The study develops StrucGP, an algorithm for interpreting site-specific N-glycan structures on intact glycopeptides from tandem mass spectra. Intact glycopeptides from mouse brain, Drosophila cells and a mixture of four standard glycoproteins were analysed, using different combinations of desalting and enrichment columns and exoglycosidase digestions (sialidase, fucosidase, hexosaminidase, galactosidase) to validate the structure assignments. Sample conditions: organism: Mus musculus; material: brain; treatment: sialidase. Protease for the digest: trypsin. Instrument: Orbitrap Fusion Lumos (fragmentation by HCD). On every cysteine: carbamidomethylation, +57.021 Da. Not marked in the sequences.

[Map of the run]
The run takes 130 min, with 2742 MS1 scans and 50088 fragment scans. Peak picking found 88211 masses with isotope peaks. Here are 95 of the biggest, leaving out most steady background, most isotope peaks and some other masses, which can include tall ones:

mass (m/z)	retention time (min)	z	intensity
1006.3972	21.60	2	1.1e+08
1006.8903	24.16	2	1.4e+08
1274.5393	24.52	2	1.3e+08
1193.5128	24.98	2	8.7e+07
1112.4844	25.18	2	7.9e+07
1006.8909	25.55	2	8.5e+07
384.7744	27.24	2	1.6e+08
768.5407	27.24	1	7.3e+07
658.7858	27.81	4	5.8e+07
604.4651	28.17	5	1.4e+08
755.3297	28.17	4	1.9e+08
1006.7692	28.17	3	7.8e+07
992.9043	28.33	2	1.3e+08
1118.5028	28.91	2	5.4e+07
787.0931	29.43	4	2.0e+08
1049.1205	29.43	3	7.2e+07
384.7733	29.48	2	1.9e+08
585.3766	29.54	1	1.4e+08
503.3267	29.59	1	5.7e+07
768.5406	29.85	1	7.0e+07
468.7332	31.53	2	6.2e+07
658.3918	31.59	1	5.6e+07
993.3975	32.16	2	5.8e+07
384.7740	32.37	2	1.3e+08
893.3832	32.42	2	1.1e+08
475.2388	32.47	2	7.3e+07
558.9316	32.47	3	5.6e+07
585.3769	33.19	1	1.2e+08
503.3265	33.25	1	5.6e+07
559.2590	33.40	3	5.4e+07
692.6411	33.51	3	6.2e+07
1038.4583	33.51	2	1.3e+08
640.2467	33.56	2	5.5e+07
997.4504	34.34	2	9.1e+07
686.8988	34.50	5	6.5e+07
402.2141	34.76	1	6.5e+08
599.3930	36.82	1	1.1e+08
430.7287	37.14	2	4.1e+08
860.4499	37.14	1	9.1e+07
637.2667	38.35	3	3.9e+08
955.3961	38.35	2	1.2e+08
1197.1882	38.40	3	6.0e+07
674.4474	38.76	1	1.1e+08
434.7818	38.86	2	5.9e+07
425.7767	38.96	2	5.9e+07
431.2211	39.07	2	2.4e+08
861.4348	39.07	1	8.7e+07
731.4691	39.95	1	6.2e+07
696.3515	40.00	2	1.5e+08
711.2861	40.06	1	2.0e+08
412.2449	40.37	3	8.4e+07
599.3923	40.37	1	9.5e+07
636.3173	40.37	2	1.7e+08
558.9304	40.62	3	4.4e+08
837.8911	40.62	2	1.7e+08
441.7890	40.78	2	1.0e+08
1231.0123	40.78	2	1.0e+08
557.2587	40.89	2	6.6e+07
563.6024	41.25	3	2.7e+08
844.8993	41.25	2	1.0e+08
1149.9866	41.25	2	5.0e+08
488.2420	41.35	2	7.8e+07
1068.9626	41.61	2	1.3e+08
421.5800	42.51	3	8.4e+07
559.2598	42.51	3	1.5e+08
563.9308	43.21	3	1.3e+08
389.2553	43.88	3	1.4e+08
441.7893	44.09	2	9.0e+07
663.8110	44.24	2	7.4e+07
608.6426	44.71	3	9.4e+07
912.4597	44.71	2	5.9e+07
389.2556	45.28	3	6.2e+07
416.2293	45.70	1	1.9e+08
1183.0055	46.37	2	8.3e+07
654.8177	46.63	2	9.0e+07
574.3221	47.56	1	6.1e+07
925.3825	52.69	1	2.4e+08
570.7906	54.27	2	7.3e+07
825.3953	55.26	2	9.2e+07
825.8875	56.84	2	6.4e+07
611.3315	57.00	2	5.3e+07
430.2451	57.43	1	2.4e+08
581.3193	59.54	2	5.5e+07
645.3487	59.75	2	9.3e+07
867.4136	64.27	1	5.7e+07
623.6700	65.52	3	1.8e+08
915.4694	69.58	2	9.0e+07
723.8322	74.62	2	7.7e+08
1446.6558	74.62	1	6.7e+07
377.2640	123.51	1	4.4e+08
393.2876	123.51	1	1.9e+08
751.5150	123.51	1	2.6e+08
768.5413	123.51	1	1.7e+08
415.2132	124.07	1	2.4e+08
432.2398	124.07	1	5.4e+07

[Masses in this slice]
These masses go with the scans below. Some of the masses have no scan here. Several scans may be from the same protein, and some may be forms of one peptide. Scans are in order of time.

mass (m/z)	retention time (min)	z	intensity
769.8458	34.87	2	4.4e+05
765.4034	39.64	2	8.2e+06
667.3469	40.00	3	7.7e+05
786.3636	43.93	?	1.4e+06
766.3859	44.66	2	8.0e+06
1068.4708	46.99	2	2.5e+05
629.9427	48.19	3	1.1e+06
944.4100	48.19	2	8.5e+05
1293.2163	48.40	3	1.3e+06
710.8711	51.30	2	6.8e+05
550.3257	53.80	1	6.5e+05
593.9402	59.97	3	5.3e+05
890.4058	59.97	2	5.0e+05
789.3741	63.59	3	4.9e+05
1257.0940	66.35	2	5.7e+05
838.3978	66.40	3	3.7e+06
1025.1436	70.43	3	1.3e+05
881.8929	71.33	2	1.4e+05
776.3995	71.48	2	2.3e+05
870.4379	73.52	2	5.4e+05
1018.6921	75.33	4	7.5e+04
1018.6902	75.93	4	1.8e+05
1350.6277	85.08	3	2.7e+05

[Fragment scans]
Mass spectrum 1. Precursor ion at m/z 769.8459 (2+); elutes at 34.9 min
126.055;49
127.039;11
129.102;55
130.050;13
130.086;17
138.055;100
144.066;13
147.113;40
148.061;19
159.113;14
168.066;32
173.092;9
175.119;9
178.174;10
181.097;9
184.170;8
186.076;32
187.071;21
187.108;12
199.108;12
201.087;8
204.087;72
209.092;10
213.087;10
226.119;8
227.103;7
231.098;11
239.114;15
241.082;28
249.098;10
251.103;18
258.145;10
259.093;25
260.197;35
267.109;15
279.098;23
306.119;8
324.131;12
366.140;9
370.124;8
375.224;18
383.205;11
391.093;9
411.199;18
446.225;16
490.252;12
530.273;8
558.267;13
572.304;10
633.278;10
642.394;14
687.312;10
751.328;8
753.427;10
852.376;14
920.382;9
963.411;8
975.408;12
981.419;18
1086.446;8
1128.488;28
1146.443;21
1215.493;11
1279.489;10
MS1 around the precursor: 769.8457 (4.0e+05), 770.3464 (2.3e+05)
Fragment ions: {"129.102": "y(1)-H2O", "147.113": "y(1)", "260.197": "y(2)", "1128.488": "y(9)", "1146.443": "b(10)-H2O", "411.199": "b(4)", "375.224": "y(3)", "981.419": "y(8)", "130.086": "y(1)-NH3", "852.376": "y(7)", "558.267": "b(5)", "490.252": "y(4)", "383.205": "a(4)", "1279.489": "b(11)", "687.312": "b(6)", "633.278": "y(10)(2+)", "173.092": "b(2)", "391.093": "int. CDD", "530.273": "a(5)", "963.411": "y(8)-H2O", "751.328": "y(6)"}
Best candidate: ATTHFETTCDDIK
Chance of being right: 99%
Runners-up: none

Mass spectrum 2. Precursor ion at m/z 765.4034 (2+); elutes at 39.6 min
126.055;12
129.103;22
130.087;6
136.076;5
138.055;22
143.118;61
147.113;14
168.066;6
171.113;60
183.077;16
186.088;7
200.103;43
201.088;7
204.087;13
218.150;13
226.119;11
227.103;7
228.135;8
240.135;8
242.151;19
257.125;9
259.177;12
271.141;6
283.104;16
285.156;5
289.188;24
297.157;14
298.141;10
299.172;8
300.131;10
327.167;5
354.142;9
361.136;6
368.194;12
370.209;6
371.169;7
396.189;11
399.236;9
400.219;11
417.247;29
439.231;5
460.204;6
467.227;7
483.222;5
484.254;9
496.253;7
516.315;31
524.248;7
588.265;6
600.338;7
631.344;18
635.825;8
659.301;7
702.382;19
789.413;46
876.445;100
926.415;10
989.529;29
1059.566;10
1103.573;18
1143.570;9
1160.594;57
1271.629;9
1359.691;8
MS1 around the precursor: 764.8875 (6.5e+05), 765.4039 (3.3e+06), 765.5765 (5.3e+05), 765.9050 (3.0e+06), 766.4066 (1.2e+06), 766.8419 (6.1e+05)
Fragment ions: {"876.445": "y(9)", "143.118": "a(2)", "171.113": "b(2)", "1160.594": "y(12)", "789.413": "y(8)", "200.103": "int. AQ", "516.315": "y(5)", "989.529": "y(10)", "417.247": "y(4)", "289.188": "y(3)", "129.103": "y(1)-H2O", "242.151": "b(3)", "702.382": "y(7)", "1103.573": "y(11)", "631.344": "y(6)", "147.113": "y(1)", "218.150": "y(2)", "400.219": "y(4)-NH3", "300.131": "int. QGN", "1143.570": "y(12)-NH3", "257.125": "int. AQG", "399.236": "y(4)-H2O", "1271.629": "y(13)-NH3", "299.172": "int. VAQ", "635.825": "y(13)-H2O(2+)", "1359.691": "y(14)", "228.135": "int. NL", "524.248": "b(6)-NH3", "371.169": "int. AQGN", "186.088": "int. QG", "370.209": "b(4)", "361.136": "int. SSAD", "130.087": "y(1)-NH3", "271.141": "int. QAA", "285.156": "int. GNL"}
Best candidate: AVAQGNLSSADVQAAK
Chance of being right: 99%
Runners-up: none

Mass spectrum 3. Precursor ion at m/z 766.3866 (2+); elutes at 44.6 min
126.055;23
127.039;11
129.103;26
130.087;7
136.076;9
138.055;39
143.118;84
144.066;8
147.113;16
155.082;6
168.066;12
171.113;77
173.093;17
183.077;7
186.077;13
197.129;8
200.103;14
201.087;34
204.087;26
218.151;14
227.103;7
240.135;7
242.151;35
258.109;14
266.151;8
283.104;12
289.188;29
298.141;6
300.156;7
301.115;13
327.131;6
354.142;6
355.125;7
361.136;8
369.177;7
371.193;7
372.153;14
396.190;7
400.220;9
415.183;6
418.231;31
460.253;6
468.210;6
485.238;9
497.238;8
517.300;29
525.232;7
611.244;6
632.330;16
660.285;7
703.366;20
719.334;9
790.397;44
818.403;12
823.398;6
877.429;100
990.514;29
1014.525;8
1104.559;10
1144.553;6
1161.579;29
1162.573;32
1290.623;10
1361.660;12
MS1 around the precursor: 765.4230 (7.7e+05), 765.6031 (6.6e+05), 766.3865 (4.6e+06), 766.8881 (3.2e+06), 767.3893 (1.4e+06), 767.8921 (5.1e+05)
Compared with scan 2, the neutral mass is about 1.97 Da heavier. The peaks in common include scan 2's b(2), b(3), y(1), y(2) and y(3). Moved by the same mass: that scan's y(14) to 1361.660.
Fragment ions: {"877.429": "y(9)", "143.118": "a(2)", "171.113": "b(2)", "790.397": "y(8)", "242.151": "b(3)", "201.087": "int. AQ(deam)", "1162.573": "y(12)+i", "418.231": "y(4)", "1161.579": "y(12)", "990.514": "y(10)", "289.188": "y(3)", "517.300": "y(5)", "129.103": "y(1)-H2O", "703.366": "y(7)", "173.093": "int. AQ(deam)-CO", "632.330": "y(6)", "147.113": "y(1)", "218.151": "y(2)", "258.109": "int. AQ(deam)G", "372.153": "int. AQ(deam)GN", "301.115": "int. Q(deam)GN", "1361.660": "y(14)", "1104.559": "y(11)", "1290.623": "y(13)", "400.220": "y(4)-H2O", "361.136": "int. SSAD", "525.232": "b(6)-NH3", "371.193": "b(4)", "130.087": "y(1)-NH3", "300.156": "int. VAQ(deam)", "415.183": "int. ADVQ(deam)", "1144.553": "y(12)-NH3"}
Best candidate: AVAQ(deam)GNLSSADVQ(deam)AAK
Chance of being right: 99%
Runners-up: none

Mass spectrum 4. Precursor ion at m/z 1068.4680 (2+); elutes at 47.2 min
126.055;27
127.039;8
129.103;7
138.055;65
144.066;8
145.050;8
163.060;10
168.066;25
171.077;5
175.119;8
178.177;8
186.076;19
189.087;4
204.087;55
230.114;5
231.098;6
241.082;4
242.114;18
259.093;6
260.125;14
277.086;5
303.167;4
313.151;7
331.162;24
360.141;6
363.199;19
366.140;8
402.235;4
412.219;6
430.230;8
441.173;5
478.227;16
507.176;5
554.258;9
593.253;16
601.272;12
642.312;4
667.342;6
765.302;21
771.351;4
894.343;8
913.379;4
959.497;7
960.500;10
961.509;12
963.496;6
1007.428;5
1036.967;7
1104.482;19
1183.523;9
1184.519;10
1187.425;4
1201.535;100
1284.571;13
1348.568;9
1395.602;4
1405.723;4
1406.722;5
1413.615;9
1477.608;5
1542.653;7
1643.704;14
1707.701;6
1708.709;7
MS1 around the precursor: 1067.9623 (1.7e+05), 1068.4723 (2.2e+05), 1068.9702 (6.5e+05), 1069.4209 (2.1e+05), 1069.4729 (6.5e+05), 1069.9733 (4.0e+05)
Fragment ions: none made
Best candidate: no confident match

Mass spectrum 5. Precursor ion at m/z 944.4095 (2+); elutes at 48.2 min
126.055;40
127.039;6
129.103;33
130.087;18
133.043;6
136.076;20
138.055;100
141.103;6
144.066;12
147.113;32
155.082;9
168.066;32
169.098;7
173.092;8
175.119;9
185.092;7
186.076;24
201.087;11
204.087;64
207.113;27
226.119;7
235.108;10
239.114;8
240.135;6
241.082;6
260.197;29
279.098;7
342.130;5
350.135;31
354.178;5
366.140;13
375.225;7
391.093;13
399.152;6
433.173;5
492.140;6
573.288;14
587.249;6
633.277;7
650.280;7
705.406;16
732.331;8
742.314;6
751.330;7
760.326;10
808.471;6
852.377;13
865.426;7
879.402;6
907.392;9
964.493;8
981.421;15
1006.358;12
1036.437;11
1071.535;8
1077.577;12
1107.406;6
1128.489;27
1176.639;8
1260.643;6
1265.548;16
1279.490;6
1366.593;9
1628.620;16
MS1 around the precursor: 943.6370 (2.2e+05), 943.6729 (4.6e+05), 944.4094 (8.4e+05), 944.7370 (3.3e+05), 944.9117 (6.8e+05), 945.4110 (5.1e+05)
Against scan 1, this peptide measures about 349.13 Da heavier. Shared peaks include scan 1's y(1), y(2), y(3), y(6), y(7), y(8), y(9) and y(10)(2+). Moved by the same mass: that scan's b(4) to 760.326 (b(7) here), b(5) to 907.392 (b(8) here), b(6) to 1036.437 (b(9) here), b(11) to 1628.620 (b(14) here).
Fragment ions: {"129.103": "y(1)-H2O", "147.113": "y(1)", "350.135": "b(3)", "260.197": "y(2)", "1128.489": "y(9)", "207.113": "a(2)", "136.076": "imm. Y", "130.087": "y(1)-NH3", "1628.620": "b(14)", "1265.548": "y(10)", "981.421": "y(8)", "852.377": "y(7)", "391.093": "int. CDD", "1036.437": "b(9)", "235.108": "b(2)", "760.326": "b(7)", "907.392": "b(8)", "1366.593": "y(11)", "732.331": "a(7)", "650.280": "y(5)", "751.330": "y(6)", "375.225": "y(3)", "633.277": "y(10)(2+)", "742.314": "b(7)-H2O", "492.140": "int. TCDD", "879.402": "a(8)", "133.043": "imm. C(cam)"}
Best candidate: AYDATTHFETTCDDIK
Chance of being right: 99%
Runners-up: none

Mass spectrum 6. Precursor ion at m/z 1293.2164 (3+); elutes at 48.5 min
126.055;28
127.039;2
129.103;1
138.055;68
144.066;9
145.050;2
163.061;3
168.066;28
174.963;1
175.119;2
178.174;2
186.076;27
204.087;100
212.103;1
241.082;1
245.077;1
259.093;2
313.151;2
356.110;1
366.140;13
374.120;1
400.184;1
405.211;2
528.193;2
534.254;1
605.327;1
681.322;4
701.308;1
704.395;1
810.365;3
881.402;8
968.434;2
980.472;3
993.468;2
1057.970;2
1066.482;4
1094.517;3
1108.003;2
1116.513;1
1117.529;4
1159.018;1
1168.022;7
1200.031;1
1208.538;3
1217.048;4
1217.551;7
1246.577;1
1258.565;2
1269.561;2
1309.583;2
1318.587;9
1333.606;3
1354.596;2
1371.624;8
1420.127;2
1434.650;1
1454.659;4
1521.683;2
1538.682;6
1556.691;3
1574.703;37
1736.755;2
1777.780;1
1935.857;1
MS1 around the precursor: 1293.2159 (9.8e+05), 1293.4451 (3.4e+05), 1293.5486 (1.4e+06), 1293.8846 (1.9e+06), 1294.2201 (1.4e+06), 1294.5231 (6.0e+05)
Fragment ions: none made
Best candidate: no reliable match

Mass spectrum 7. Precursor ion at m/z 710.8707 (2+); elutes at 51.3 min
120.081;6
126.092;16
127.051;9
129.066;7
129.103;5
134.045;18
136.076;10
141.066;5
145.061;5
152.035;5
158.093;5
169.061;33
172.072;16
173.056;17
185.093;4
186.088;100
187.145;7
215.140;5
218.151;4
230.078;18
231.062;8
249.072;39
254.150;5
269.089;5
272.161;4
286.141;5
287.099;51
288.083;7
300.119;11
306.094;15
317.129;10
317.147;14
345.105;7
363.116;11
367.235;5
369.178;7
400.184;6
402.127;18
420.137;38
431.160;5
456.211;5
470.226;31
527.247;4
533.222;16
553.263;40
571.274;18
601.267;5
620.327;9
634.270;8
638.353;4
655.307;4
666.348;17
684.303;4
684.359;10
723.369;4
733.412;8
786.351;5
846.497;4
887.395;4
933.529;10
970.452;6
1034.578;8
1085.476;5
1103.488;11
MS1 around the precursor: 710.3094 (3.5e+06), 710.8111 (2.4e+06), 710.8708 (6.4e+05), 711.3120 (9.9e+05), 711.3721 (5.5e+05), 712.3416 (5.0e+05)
Fragment ions: {"172.072": "b(2)", "933.529": "y(9)", "620.327": "y(6)", "1034.578": "y(10)", "733.412": "y(7)", "129.103": "y(1)-H2O", "269.089": "b(3)-NH3", "218.151": "y(2)", "846.497": "y(8)"}
Best candidate: GNNTTSLLSQ(deam)SVAK
Chance of being right: 85%
Runners-up: none

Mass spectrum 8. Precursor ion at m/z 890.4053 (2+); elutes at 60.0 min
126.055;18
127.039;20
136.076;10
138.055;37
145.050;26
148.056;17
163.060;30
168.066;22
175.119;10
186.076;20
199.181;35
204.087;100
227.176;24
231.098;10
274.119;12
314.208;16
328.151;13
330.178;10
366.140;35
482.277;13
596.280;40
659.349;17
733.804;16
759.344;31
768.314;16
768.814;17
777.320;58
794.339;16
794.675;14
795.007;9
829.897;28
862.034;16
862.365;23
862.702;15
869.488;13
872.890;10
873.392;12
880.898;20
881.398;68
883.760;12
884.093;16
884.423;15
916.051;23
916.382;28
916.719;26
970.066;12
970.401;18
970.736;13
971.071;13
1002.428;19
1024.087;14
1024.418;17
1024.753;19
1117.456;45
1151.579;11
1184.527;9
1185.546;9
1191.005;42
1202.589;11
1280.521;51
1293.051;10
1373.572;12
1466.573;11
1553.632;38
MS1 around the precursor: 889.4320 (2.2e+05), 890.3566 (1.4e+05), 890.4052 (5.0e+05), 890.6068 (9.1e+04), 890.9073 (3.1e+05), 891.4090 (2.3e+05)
Fragment ions: {"881.398": "precursor-H2O(2+)", "777.320": "y(12)(2+)", "1280.521": "y(10)", "1117.456": "y(9)", "596.280": "y(5)", "1553.632": "y(12)", "199.181": "a(2)", "759.344": "y(6)", "227.176": "b(2)", "1002.428": "y(8)", "768.814": "y(12)-NH3(2+)", "733.804": "y(11)(2+)", "314.208": "b(3)", "768.314": "y(12)-H2O(2+)", "482.277": "b(4)-H2O", "136.076": "imm. Y", "175.119": "y(1)", "1184.527": "b(9)"}
Best candidate: LISWYDNEYGYSNR
Chance of being right: 98%
Runners-up: none

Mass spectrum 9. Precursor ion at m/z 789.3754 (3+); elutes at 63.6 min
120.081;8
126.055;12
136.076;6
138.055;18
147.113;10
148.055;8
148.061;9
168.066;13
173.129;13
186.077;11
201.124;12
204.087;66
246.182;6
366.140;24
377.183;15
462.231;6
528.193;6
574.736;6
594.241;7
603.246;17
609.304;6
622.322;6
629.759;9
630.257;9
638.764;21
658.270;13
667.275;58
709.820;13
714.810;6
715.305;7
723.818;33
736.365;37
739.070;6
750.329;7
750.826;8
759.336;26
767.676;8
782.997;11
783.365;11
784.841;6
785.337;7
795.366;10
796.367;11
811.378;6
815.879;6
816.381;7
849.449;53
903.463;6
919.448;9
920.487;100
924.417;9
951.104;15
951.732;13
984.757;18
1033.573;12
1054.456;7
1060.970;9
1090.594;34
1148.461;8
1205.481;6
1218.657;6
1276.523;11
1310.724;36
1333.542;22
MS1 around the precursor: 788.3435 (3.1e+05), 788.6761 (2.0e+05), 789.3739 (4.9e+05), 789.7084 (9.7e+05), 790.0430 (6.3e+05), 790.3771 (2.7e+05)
Fragment ions: {"920.487": "y(8)", "667.275": "b(14)(2+)", "849.449": "y(7)", "736.365": "y(6)", "1090.594": "y(10)", "723.818": "b(15)(2+)", "759.336": "b(16)(2+)", "1333.542": "b(14)", "638.764": "b(13)(2+)", "603.246": "b(12)(2+)", "658.270": "b(14)-H2O(2+)", "1033.573": "y(9)", "1276.523": "b(13)", "783.365": "precursor-H2O(3+)", "147.113": "y(1)", "630.257": "b(13)-NH3(2+)", "1060.970": "b(21)(2+)", "629.759": "b(13)-H2O(2+)", "1148.461": "b(11)", "120.081": "imm. F", "750.826": "b(16)-NH3(2+)", "715.305": "b(15)-NH3(2+)", "750.329": "b(16)-H2O(2+)", "816.381": "b(17)(2+)+i", "594.241": "b(12)-H2O(2+)", "622.322": "y(5)", "574.736": "b(11)(2+)", "714.810": "b(15)-H2O(2+)", "1205.481": "b(12)", "1218.657": "y(12)", "246.182": "y(2)", "815.879": "b(17)(2+)", "903.463": "y(8)-NH3"}
Best candidate: NSNSHSSTFDAGAGIALNDNFVK
Chance of being right: 90%
Runners-up: none

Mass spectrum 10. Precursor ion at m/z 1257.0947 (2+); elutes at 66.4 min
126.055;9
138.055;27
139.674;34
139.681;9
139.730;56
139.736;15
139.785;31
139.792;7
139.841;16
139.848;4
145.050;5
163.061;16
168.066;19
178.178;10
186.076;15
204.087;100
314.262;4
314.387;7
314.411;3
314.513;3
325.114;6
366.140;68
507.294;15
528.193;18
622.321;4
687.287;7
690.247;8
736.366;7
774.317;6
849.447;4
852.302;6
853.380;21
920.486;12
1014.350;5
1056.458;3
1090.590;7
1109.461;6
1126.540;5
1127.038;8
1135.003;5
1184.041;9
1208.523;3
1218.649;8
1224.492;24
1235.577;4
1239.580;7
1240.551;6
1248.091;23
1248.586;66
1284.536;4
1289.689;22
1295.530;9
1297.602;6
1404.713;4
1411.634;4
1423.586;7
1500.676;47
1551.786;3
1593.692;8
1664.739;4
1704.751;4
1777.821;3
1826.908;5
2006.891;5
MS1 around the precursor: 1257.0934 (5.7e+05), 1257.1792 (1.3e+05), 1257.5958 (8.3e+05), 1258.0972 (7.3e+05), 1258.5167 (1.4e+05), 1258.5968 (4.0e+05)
Compared with scan 9, this peptide measures about 147.07 Da heavier. Shared peaks include scan 9's y(5), y(6), y(7), y(8), y(10) and y(12). Shifted by that mass: scan 9's b(11) to 1295.530 (b(12) here), b(13) to 1423.586 (b(14) here).
Fragment ions: {"1248.586": "precursor-NH3(2+)", "1224.492": "b(11)", "1248.091": "precursor-H2O(2+)", "1289.689": "y(13)", "507.294": "y(4)", "920.486": "y(8)", "1295.530": "b(12)", "1184.041": "b(23)(2+)", "1593.692": "b(16)", "1127.038": "y(22)(2+)+i", "1218.649": "y(12)", "687.287": "b(6)", "1423.586": "b(14)", "1090.590": "y(10)", "736.366": "y(6)", "774.317": "b(7)", "1109.461": "b(10)", "2006.891": "b(20)", "1126.540": "y(22)(2+)", "1826.908": "y(18)", "849.447": "y(7)", "1664.739": "b(17)", "1404.713": "y(14)", "622.321": "y(5)", "1777.821": "b(18)", "1551.786": "y(15)"}
Best candidate: FNSNSHSSTFDAGAGIALNDNFVK
Chance of being right: 99%
Runners-up: none

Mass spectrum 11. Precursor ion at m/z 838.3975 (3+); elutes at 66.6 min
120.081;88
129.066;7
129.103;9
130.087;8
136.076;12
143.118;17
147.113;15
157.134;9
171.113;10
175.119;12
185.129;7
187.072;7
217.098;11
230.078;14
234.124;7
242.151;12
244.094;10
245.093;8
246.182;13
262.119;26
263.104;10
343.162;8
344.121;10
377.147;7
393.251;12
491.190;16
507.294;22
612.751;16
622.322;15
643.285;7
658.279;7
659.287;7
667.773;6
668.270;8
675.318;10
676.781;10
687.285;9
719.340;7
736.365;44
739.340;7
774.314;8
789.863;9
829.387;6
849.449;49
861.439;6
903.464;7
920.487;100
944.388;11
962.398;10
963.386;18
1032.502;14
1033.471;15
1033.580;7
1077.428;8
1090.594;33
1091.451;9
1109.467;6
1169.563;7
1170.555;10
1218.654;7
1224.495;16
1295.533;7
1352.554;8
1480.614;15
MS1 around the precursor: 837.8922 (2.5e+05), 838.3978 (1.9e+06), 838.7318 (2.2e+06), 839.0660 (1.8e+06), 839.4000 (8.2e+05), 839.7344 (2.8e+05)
Same neutral mass as scan 10, in a different charge state and at about the same time. The peaks in common include scan 10's b(12), y(4), y(5), y(6), y(7), y(8), y(10) and y(12).
Fragment ions: {"920.487": "y(8)", "120.081": "imm. F", "849.449": "y(7)", "736.365": "y(6)", "1090.594": "y(10)", "262.119": "b(2)", "507.294": "y(4)", "143.118": "int. GI-CO", "491.190": "int. NDNF", "612.751": "b(11)(2+)", "1224.495": "b(11)", "1480.614": "b(15)", "147.113": "y(1)", "622.322": "y(5)", "230.078": "int. ND", "246.182": "y(2)", "393.251": "y(3)", "242.151": "int. AGI", "944.388": "b(9)-H2O", "344.121": "int. NDN", "244.094": "int. DAG", "171.113": "int. GI", "962.398": "b(9)", "676.781": "b(13)(2+)", "263.104": "int. FD", "1091.451": "b(10)-H2O", "687.285": "b(6)", "157.134": "int. IA-CO", "129.103": "y(1)-H2O", "774.314": "b(7)", "130.087": "y(1)-NH3", "245.093": "b(2)-NH3", "1352.554": "b(13)", "668.270": "b(13)-NH3(2+)", "343.162": "int. LND", "659.287": "a(6)", "903.464": "y(8)-NH3", "1218.654": "y(12)", "129.066": "int. AG", "234.124": "a(2)", "187.072": "int. DA", "1033.580": "y(9)", "1295.533": "b(12)", "185.129": "int. IA", "377.147": "int. DNF", "719.340": "y(6)-NH3", "667.773": "b(13)-H2O(2+)", "861.439": "y(17)-H2O(2+)", "1109.467": "b(10)"}
Best candidate: FNSNSHSSTFDAGAGIALNDNFVK
Chance of being right: 99%
Runners-up: none

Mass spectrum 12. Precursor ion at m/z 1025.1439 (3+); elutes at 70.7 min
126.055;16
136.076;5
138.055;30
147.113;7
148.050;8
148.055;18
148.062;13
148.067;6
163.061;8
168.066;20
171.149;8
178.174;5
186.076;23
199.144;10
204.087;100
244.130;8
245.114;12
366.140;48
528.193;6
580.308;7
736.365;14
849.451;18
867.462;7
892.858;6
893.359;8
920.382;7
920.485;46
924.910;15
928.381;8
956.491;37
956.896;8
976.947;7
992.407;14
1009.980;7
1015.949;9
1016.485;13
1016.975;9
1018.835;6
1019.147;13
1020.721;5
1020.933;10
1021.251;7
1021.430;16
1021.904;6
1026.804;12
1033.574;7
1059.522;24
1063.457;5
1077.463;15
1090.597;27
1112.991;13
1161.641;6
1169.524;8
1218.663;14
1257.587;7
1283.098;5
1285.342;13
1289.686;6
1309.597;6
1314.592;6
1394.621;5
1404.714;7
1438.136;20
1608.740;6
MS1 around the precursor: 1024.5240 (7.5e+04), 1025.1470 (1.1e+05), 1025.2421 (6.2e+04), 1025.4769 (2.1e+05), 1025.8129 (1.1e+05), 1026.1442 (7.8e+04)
Against scan 10, the neutral mass is about 560.24 Da heavier. The peaks in common include that scan's y(6), y(7), y(8), y(10), y(12), y(13) and y(14).
Fragment ions: {"920.485": "y(8)", "1090.597": "y(10)", "1438.136": "y(27)(2+)", "849.451": "y(7)", "1021.430": "b(20)(2+)+i", "1077.463": "b(21)(2+)", "1218.663": "y(12)", "992.407": "b(19)(2+)", "736.365": "y(6)", "1019.147": "precursor-H2O(3+)", "1112.991": "b(22)(2+)", "1020.933": "b(20)(2+)", "199.144": "b(2)", "1016.975": "y(20)-H2O(2+)", "171.149": "a(2)", "893.359": "b(16)(2+)+i", "928.381": "b(17)(2+)", "1169.524": "b(23)(2+)", "956.896": "b(18)(2+)", "1033.574": "y(9)", "1404.714": "y(14)", "147.113": "y(1)", "1289.686": "y(13)", "1314.592": "y(25)(2+)", "1161.641": "y(11)", "892.858": "b(16)(2+)", "1394.621": "y(26)(2+)"}
Best candidate: VVSCDFNSNSHSSTFDAGAGIALNDNFVK
Chance of being right: 90%
Runners-up: none

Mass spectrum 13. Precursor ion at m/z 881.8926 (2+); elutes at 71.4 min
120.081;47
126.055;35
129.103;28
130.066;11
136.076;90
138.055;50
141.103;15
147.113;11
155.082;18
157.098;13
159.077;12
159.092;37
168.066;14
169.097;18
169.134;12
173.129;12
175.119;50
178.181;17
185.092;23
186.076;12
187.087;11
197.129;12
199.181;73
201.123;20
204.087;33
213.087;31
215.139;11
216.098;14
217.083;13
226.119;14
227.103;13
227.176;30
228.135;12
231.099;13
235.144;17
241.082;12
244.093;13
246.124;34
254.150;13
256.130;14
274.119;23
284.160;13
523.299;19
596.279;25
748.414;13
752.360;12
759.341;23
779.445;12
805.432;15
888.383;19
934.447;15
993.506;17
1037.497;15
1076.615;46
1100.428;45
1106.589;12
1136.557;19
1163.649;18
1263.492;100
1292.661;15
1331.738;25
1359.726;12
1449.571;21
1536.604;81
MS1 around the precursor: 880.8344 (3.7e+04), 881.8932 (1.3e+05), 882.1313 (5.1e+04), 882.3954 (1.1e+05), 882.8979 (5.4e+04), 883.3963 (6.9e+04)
Against scan 8, this peptide measures about 17.03 Da lighter. Shared peaks include scan 8's b(2), y(1), y(5) and y(6). Moved by the same mass: scan 8's y(9) to 1100.428, y(10) to 1263.492, y(12) to 1536.604.
Fragment ions: {"1263.492": "y(10)", "136.076": "imm. Y", "1536.604": "y(12)", "199.181": "a(2)", "175.119": "y(1)", "1100.428": "y(9)", "159.092": "imm. W", "227.176": "b(2)", "596.279": "y(5)", "759.341": "y(6)", "1449.571": "y(11)", "888.383": "y(7)"}
Best candidate: LISWYDN(-nh3)EYGYSNR
Chance of being right: 75%
Runners-up: none

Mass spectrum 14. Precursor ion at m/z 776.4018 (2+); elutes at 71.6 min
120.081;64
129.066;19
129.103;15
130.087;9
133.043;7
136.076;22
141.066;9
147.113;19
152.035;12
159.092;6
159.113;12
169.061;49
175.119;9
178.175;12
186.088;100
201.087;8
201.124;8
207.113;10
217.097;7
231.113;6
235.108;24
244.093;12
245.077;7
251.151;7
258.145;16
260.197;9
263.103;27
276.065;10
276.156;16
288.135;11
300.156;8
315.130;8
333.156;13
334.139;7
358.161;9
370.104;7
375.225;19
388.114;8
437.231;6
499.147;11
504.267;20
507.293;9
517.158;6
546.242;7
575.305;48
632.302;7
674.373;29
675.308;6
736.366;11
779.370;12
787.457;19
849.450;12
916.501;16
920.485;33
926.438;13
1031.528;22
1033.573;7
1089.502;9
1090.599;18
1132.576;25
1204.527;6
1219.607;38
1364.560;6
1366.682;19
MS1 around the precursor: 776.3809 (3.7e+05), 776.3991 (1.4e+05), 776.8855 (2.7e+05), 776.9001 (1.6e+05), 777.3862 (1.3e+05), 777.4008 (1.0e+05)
Against scan 9, the neutral mass is about 814.32 Da lighter. Recurring here: that scan's y(1), y(6), y(7), y(8), y(9) and y(10). Shifted by that mass: that scan's b(11) to 334.139 (b(3) here).
Fragment ions: {"186.088": "int. GAG", "120.081": "imm. F", "920.485": "y(8)", "263.103": "b(2)", "235.108": "a(2)", "147.113": "y(1)", "1090.599": "y(10)", "129.103": "y(1)-H2O", "244.093": "int. DAG", "849.450": "y(7)", "736.366": "y(6)", "130.087": "y(1)-NH3", "507.293": "y(4)", "315.130": "int. DAGA", "632.302": "b(7)", "1033.573": "y(9)", "334.139": "b(3)"}
Best candidate: FDAGAGIALNDNFVK
Chance of being right: 90%
Runners-up: none

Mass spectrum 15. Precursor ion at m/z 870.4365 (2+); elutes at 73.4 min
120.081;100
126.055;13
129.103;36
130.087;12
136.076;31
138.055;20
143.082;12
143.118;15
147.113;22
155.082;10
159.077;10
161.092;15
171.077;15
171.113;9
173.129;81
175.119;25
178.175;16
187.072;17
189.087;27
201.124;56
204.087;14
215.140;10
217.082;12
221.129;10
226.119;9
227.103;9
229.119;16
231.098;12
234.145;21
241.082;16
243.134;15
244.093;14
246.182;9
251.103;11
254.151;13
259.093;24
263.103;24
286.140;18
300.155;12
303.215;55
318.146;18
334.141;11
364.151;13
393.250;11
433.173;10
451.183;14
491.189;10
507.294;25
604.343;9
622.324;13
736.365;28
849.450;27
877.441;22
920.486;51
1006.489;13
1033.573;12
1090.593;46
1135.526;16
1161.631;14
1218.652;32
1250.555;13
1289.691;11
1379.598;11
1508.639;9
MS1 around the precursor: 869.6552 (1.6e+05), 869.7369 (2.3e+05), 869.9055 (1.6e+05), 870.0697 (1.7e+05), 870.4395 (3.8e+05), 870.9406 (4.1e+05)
Against scan 14, the neutral mass is about 188.07 Da heavier. The peaks in common include scan 14's y(1), y(4), y(6), y(7), y(8), y(9) and y(10). Moved by the same mass: that scan's b(2) to 451.183 (b(4) here).
Fragment ions: {"120.081": "imm. F", "920.486": "y(8)", "1090.593": "y(10)", "129.103": "y(1)-H2O", "1218.652": "y(12)", "736.365": "y(6)", "189.087": "b(2)", "849.450": "y(7)", "507.294": "y(4)", "147.113": "y(1)", "318.146": "b(3)-H2O", "161.092": "a(2)", "171.077": "b(2)-H2O", "244.093": "int. DAG", "451.183": "b(4)", "1161.631": "y(11)", "364.151": "int. TFD", "622.324": "y(5)", "130.087": "y(1)-NH3", "1033.573": "y(9)", "1289.691": "y(13)", "334.141": "int. FDA", "393.250": "y(3)", "491.189": "int. NDNF", "433.173": "b(4)-H2O", "246.182": "y(2)"}
Best candidate: STFDAGAGIALNDNFVK
Chance of being right: 99%
Runners-up: none

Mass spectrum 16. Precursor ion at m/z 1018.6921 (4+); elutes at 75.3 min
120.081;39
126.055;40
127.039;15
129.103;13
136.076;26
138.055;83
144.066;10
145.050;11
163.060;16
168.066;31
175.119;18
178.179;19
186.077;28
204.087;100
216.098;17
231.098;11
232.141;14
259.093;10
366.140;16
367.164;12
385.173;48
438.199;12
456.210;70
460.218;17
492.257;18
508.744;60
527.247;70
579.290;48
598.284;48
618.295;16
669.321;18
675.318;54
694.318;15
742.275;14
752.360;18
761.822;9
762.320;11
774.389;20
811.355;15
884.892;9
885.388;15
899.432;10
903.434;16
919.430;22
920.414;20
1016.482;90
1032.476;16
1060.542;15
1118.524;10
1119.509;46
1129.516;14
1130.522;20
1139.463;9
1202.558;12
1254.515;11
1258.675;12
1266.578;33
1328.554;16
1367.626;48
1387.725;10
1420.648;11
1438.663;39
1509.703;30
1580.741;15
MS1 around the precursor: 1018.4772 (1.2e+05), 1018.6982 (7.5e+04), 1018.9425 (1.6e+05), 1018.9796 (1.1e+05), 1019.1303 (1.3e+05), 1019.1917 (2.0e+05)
Fragment ions: {"1016.482": "y(9)", "508.744": "y(9)(2+)", "579.290": "y(5)", "120.081": "imm. F", "136.076": "imm. Y", "919.430": "y(8)", "492.257": "y(4)", "175.119": "y(1)", "460.218": "y(8)(2+)", "1328.554": "b(14)", "694.318": "y(6)", "885.388": "b(18)(2+)+i", "811.355": "b(17)(2+)", "742.275": "b(8)", "232.141": "y(2)", "438.199": "int. PPQD", "1254.515": "b(24)(2+)", "762.320": "b(16)(2+)+i", "761.822": "b(16)(2+)", "1139.463": "b(22)(2+)", "884.892": "b(18)(2+)"}
Best candidate: DNSGSHGSPTSGMLHGVFFSCN(deam)TEFNTGQPPQDSPYGR picked at isotope +1
Chance of being right: 65%
Runners-up: DNSGSHGSPTSGMLHGVFFSCNTEFNTGQ(deam)PPQDSPYGR picked at isotope +1 (10%); DNSGSHGSPTSGMLHGVFFSCN(deam)TEFNTGQ(deam)PPQDSPYGR (5%)
The extra dalton could be deamidation or an isotope peak.

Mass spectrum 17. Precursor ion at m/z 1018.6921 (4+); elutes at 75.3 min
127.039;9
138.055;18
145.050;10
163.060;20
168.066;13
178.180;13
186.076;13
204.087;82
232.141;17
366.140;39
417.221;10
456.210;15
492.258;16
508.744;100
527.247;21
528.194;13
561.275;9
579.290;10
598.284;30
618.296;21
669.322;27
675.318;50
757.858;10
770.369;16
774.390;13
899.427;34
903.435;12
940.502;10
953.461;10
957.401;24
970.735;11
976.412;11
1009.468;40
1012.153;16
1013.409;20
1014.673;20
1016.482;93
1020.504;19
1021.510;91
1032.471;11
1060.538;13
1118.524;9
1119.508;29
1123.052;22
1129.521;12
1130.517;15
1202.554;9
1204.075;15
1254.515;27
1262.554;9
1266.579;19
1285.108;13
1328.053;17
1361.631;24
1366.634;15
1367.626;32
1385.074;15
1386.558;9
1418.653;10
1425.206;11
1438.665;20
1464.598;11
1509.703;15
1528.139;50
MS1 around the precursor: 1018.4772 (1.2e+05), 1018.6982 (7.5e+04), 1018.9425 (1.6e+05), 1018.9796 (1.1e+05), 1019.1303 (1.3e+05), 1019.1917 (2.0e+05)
Fragment ions: {"508.744": "y(9)(2+)", "1016.482": "y(9)", "1528.139": "b(29)(2+)", "1254.515": "b(24)(2+)", "957.401": "b(27)(3+)", "232.141": "y(2)", "1328.053": "b(25)(2+)", "492.258": "y(4)", "1385.074": "b(26)(2+)", "976.412": "b(28)(3+)", "579.290": "y(5)", "561.275": "y(5)-H2O"}
Best candidate: DNSGSHGSPTSGMLHGVFFSCN(deam)TEFNTGQPPQDSPYGR picked at isotope +1
Chance of being right: 50%
Runners-up: none

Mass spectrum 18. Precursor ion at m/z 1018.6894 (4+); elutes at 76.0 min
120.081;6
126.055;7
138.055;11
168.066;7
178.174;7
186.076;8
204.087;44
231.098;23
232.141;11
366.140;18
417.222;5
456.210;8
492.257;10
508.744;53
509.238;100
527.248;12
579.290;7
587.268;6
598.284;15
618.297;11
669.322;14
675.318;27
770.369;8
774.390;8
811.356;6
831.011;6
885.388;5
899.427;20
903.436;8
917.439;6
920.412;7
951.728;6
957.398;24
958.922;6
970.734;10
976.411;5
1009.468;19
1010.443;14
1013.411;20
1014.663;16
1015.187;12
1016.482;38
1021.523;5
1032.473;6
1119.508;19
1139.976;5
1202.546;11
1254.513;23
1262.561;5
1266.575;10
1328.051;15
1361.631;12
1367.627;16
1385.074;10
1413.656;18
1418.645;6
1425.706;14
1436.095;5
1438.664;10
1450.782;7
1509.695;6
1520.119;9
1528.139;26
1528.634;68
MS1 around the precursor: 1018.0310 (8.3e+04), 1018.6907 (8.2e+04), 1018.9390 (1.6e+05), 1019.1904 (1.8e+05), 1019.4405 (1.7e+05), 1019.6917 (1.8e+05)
Fragment ions: {"1528.634": "b(29)(2+)", "508.744": "y(9)(2+)", "1016.482": "y(9)", "957.398": "b(27)(3+)", "1254.513": "b(24)(2+)", "1328.051": "b(25)(2+)", "1202.546": "y(11)", "232.141": "y(2)", "1385.074": "b(26)(2+)", "492.257": "y(4)", "1520.119": "b(29)-NH3(2+)", "579.290": "y(5)", "958.922": "b(19)(2+)", "120.081": "imm. F", "976.411": "b(28)(3+)", "885.388": "b(18)(2+)"}
Best candidate: DN(deam)SGSHGSPTSGMLHGVFFSCNTEFNTGQ(deam)PPQDSPYGR
Chance of being right: 45%
Runners-up: DNSGSHGSPTSGMLHGVFFSCN(deam)TEFNTGQ(deam)PPQDSPYGR (10%)
The doubt is over which residue is modified.

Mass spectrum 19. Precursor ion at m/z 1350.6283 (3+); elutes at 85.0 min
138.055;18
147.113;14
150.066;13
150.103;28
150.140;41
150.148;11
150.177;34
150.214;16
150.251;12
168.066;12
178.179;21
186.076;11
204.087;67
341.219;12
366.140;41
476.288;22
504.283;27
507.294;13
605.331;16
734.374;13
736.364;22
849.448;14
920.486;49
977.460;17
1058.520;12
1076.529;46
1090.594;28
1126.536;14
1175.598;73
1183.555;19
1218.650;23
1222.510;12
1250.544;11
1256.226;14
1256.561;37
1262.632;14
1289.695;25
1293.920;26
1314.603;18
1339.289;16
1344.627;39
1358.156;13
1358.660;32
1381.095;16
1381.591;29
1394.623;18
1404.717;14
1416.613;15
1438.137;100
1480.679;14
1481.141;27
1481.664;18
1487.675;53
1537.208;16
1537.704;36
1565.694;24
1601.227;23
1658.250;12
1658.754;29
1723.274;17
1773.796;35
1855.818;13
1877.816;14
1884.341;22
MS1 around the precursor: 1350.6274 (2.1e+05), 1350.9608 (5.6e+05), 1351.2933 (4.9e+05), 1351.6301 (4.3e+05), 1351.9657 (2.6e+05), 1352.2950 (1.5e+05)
Compared with scan 12, this peptide measures about 976.45 Da heavier. The peaks in common include scan 12's y(8), y(10), y(12), y(13), y(14), y(25)(2+), y(26)(2+) and y(27)(2+). Moved by the same mass, divided by the ion's charge: that scan's b(2) to 1175.598 (b(11) here), b(16)(2+) to 1381.095 (b(25)(2+) here), b(17)(2+) to 1416.613 (b(26)(2+) here), b(21)(2+) to 1565.694 (b(30)(2+) here).
Fragment ions: {"1438.137": "y(27)(2+)", "1175.598": "b(11)", "1487.675": "y(28)(2+)", "920.486": "y(8)", "1076.529": "b(10)", "1344.627": "precursor-H2O(3+)", "1256.561": "y(35)(3+)+i", "1537.704": "y(29)(2+)+i", "1773.796": "y(33)(2+)", "1381.591": "b(25)(2+)+i", "1658.754": "y(31)(2+)", "1090.594": "y(10)", "504.283": "b(5)", "1293.920": "y(36)(3+)", "1289.695": "y(13)", "1565.694": "b(30)(2+)", "1218.650": "y(12)", "736.364": "y(6)", "476.288": "a(5)", "1183.555": "y(23)(2+)", "1314.603": "y(25)(2+)", "1394.623": "y(26)(2+)", "1723.274": "y(32)(2+)", "977.460": "b(9)", "1381.095": "b(25)(2+)", "605.331": "b(6)", "1537.208": "y(29)(2+)", "1416.613": "b(26)(2+)", "147.113": "y(1)", "1256.226": "y(35)(3+)", "849.448": "y(7)", "1262.632": "b(12)", "1404.717": "y(14)", "1126.536": "y(22)(2+)", "507.294": "y(4)", "734.374": "b(7)", "1058.520": "b(10)-H2O", "341.219": "b(4)"}
Best candidate: GILGYTEDQVVSCDFNSNSHSSTFDAGAGIALNDNFVK
Chance of being right: 99%
Runners-up: none

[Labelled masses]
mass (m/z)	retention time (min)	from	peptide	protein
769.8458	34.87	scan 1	ATTHFETTCDDIK	Gdi2
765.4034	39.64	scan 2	AVAQGNLSSADVQAAK	Uqcrc2
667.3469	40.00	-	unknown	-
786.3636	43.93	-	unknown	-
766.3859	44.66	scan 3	AVAQ(deam)GNLSSADVQ(deam)AAK	Uqcrc2
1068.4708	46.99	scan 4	unknown	-
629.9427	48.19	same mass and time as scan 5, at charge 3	AYDATTHFETTCDDIK	Gdi2
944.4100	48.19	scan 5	AYDATTHFETTCDDIK	Gdi2
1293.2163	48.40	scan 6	unknown	-
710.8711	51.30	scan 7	GNNTTSLLSQ(deam)SVAK	Uqcrc2
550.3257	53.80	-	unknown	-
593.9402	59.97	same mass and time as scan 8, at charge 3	LISWYDNEYGYSNR	Gapdh (or a close relative)
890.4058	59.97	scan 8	LISWYDNEYGYSNR	Gapdh (or a close relative)
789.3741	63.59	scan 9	NSNSHSSTFDAGAGIALNDNFVK	Gapdh
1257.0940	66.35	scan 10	FNSNSHSSTFDAGAGIALNDNFVK	Gapdh
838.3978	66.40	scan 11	FNSNSHSSTFDAGAGIALNDNFVK	Gapdh
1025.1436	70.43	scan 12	VVSCDFNSNSHSSTFDAGAGIALNDNFVK	Gapdh
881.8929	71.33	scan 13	LISWYDN(-nh3)EYGYSNR (uncertain)	Gapdh (or a close relative), if the peptide is right
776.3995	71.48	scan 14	FDAGAGIALNDNFVK	Gapdh
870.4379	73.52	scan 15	STFDAGAGIALNDNFVK	Gapdh
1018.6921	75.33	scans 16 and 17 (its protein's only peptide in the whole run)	DNSGSHGSPTSGMLHGVFFSCN(deam)TEFNTGQPPQDSPYGR picked at isotope +1 (uncertain)	Phyhip, if the peptide is right (rests on one peptide)
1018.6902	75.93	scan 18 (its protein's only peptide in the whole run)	DN(deam)SGSHGSPTSGMLHGVFFSCNTEFNTGQ(deam)PPQDSPYGR (only a guess)	Phyhip, if the peptide is right (rests on one peptide)
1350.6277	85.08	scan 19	GILGYTEDQVVSCDFNSNSHSSTFDAGAGIALNDNFVK	Gapdh

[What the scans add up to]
- Scans 1 and 5: 2 peptides of Rab GDP dissociation inhibitor beta (Gdi2, Q61598). These scans cover residues 403-418 of its 445 residues.
- Scans 2, 3 and 7: 2 peptides of Cytochrome b-c1 complex subunit 2, mitochondrial (Uqcrc2, Q9DB77). These scans cover residues 302-315 and 360-375 of its 453 residues.
- Scans 8, 9, 10, 11, 12, 14, 15 and 19: 7 peptides of Glyceraldehyde-3-phosphate dehydrogenase (Gapdh, P16858). These scans cover residues 270-321 of its 333 residues. 1 of the peptides could also come from a close relative. Scan 13 may belong here too.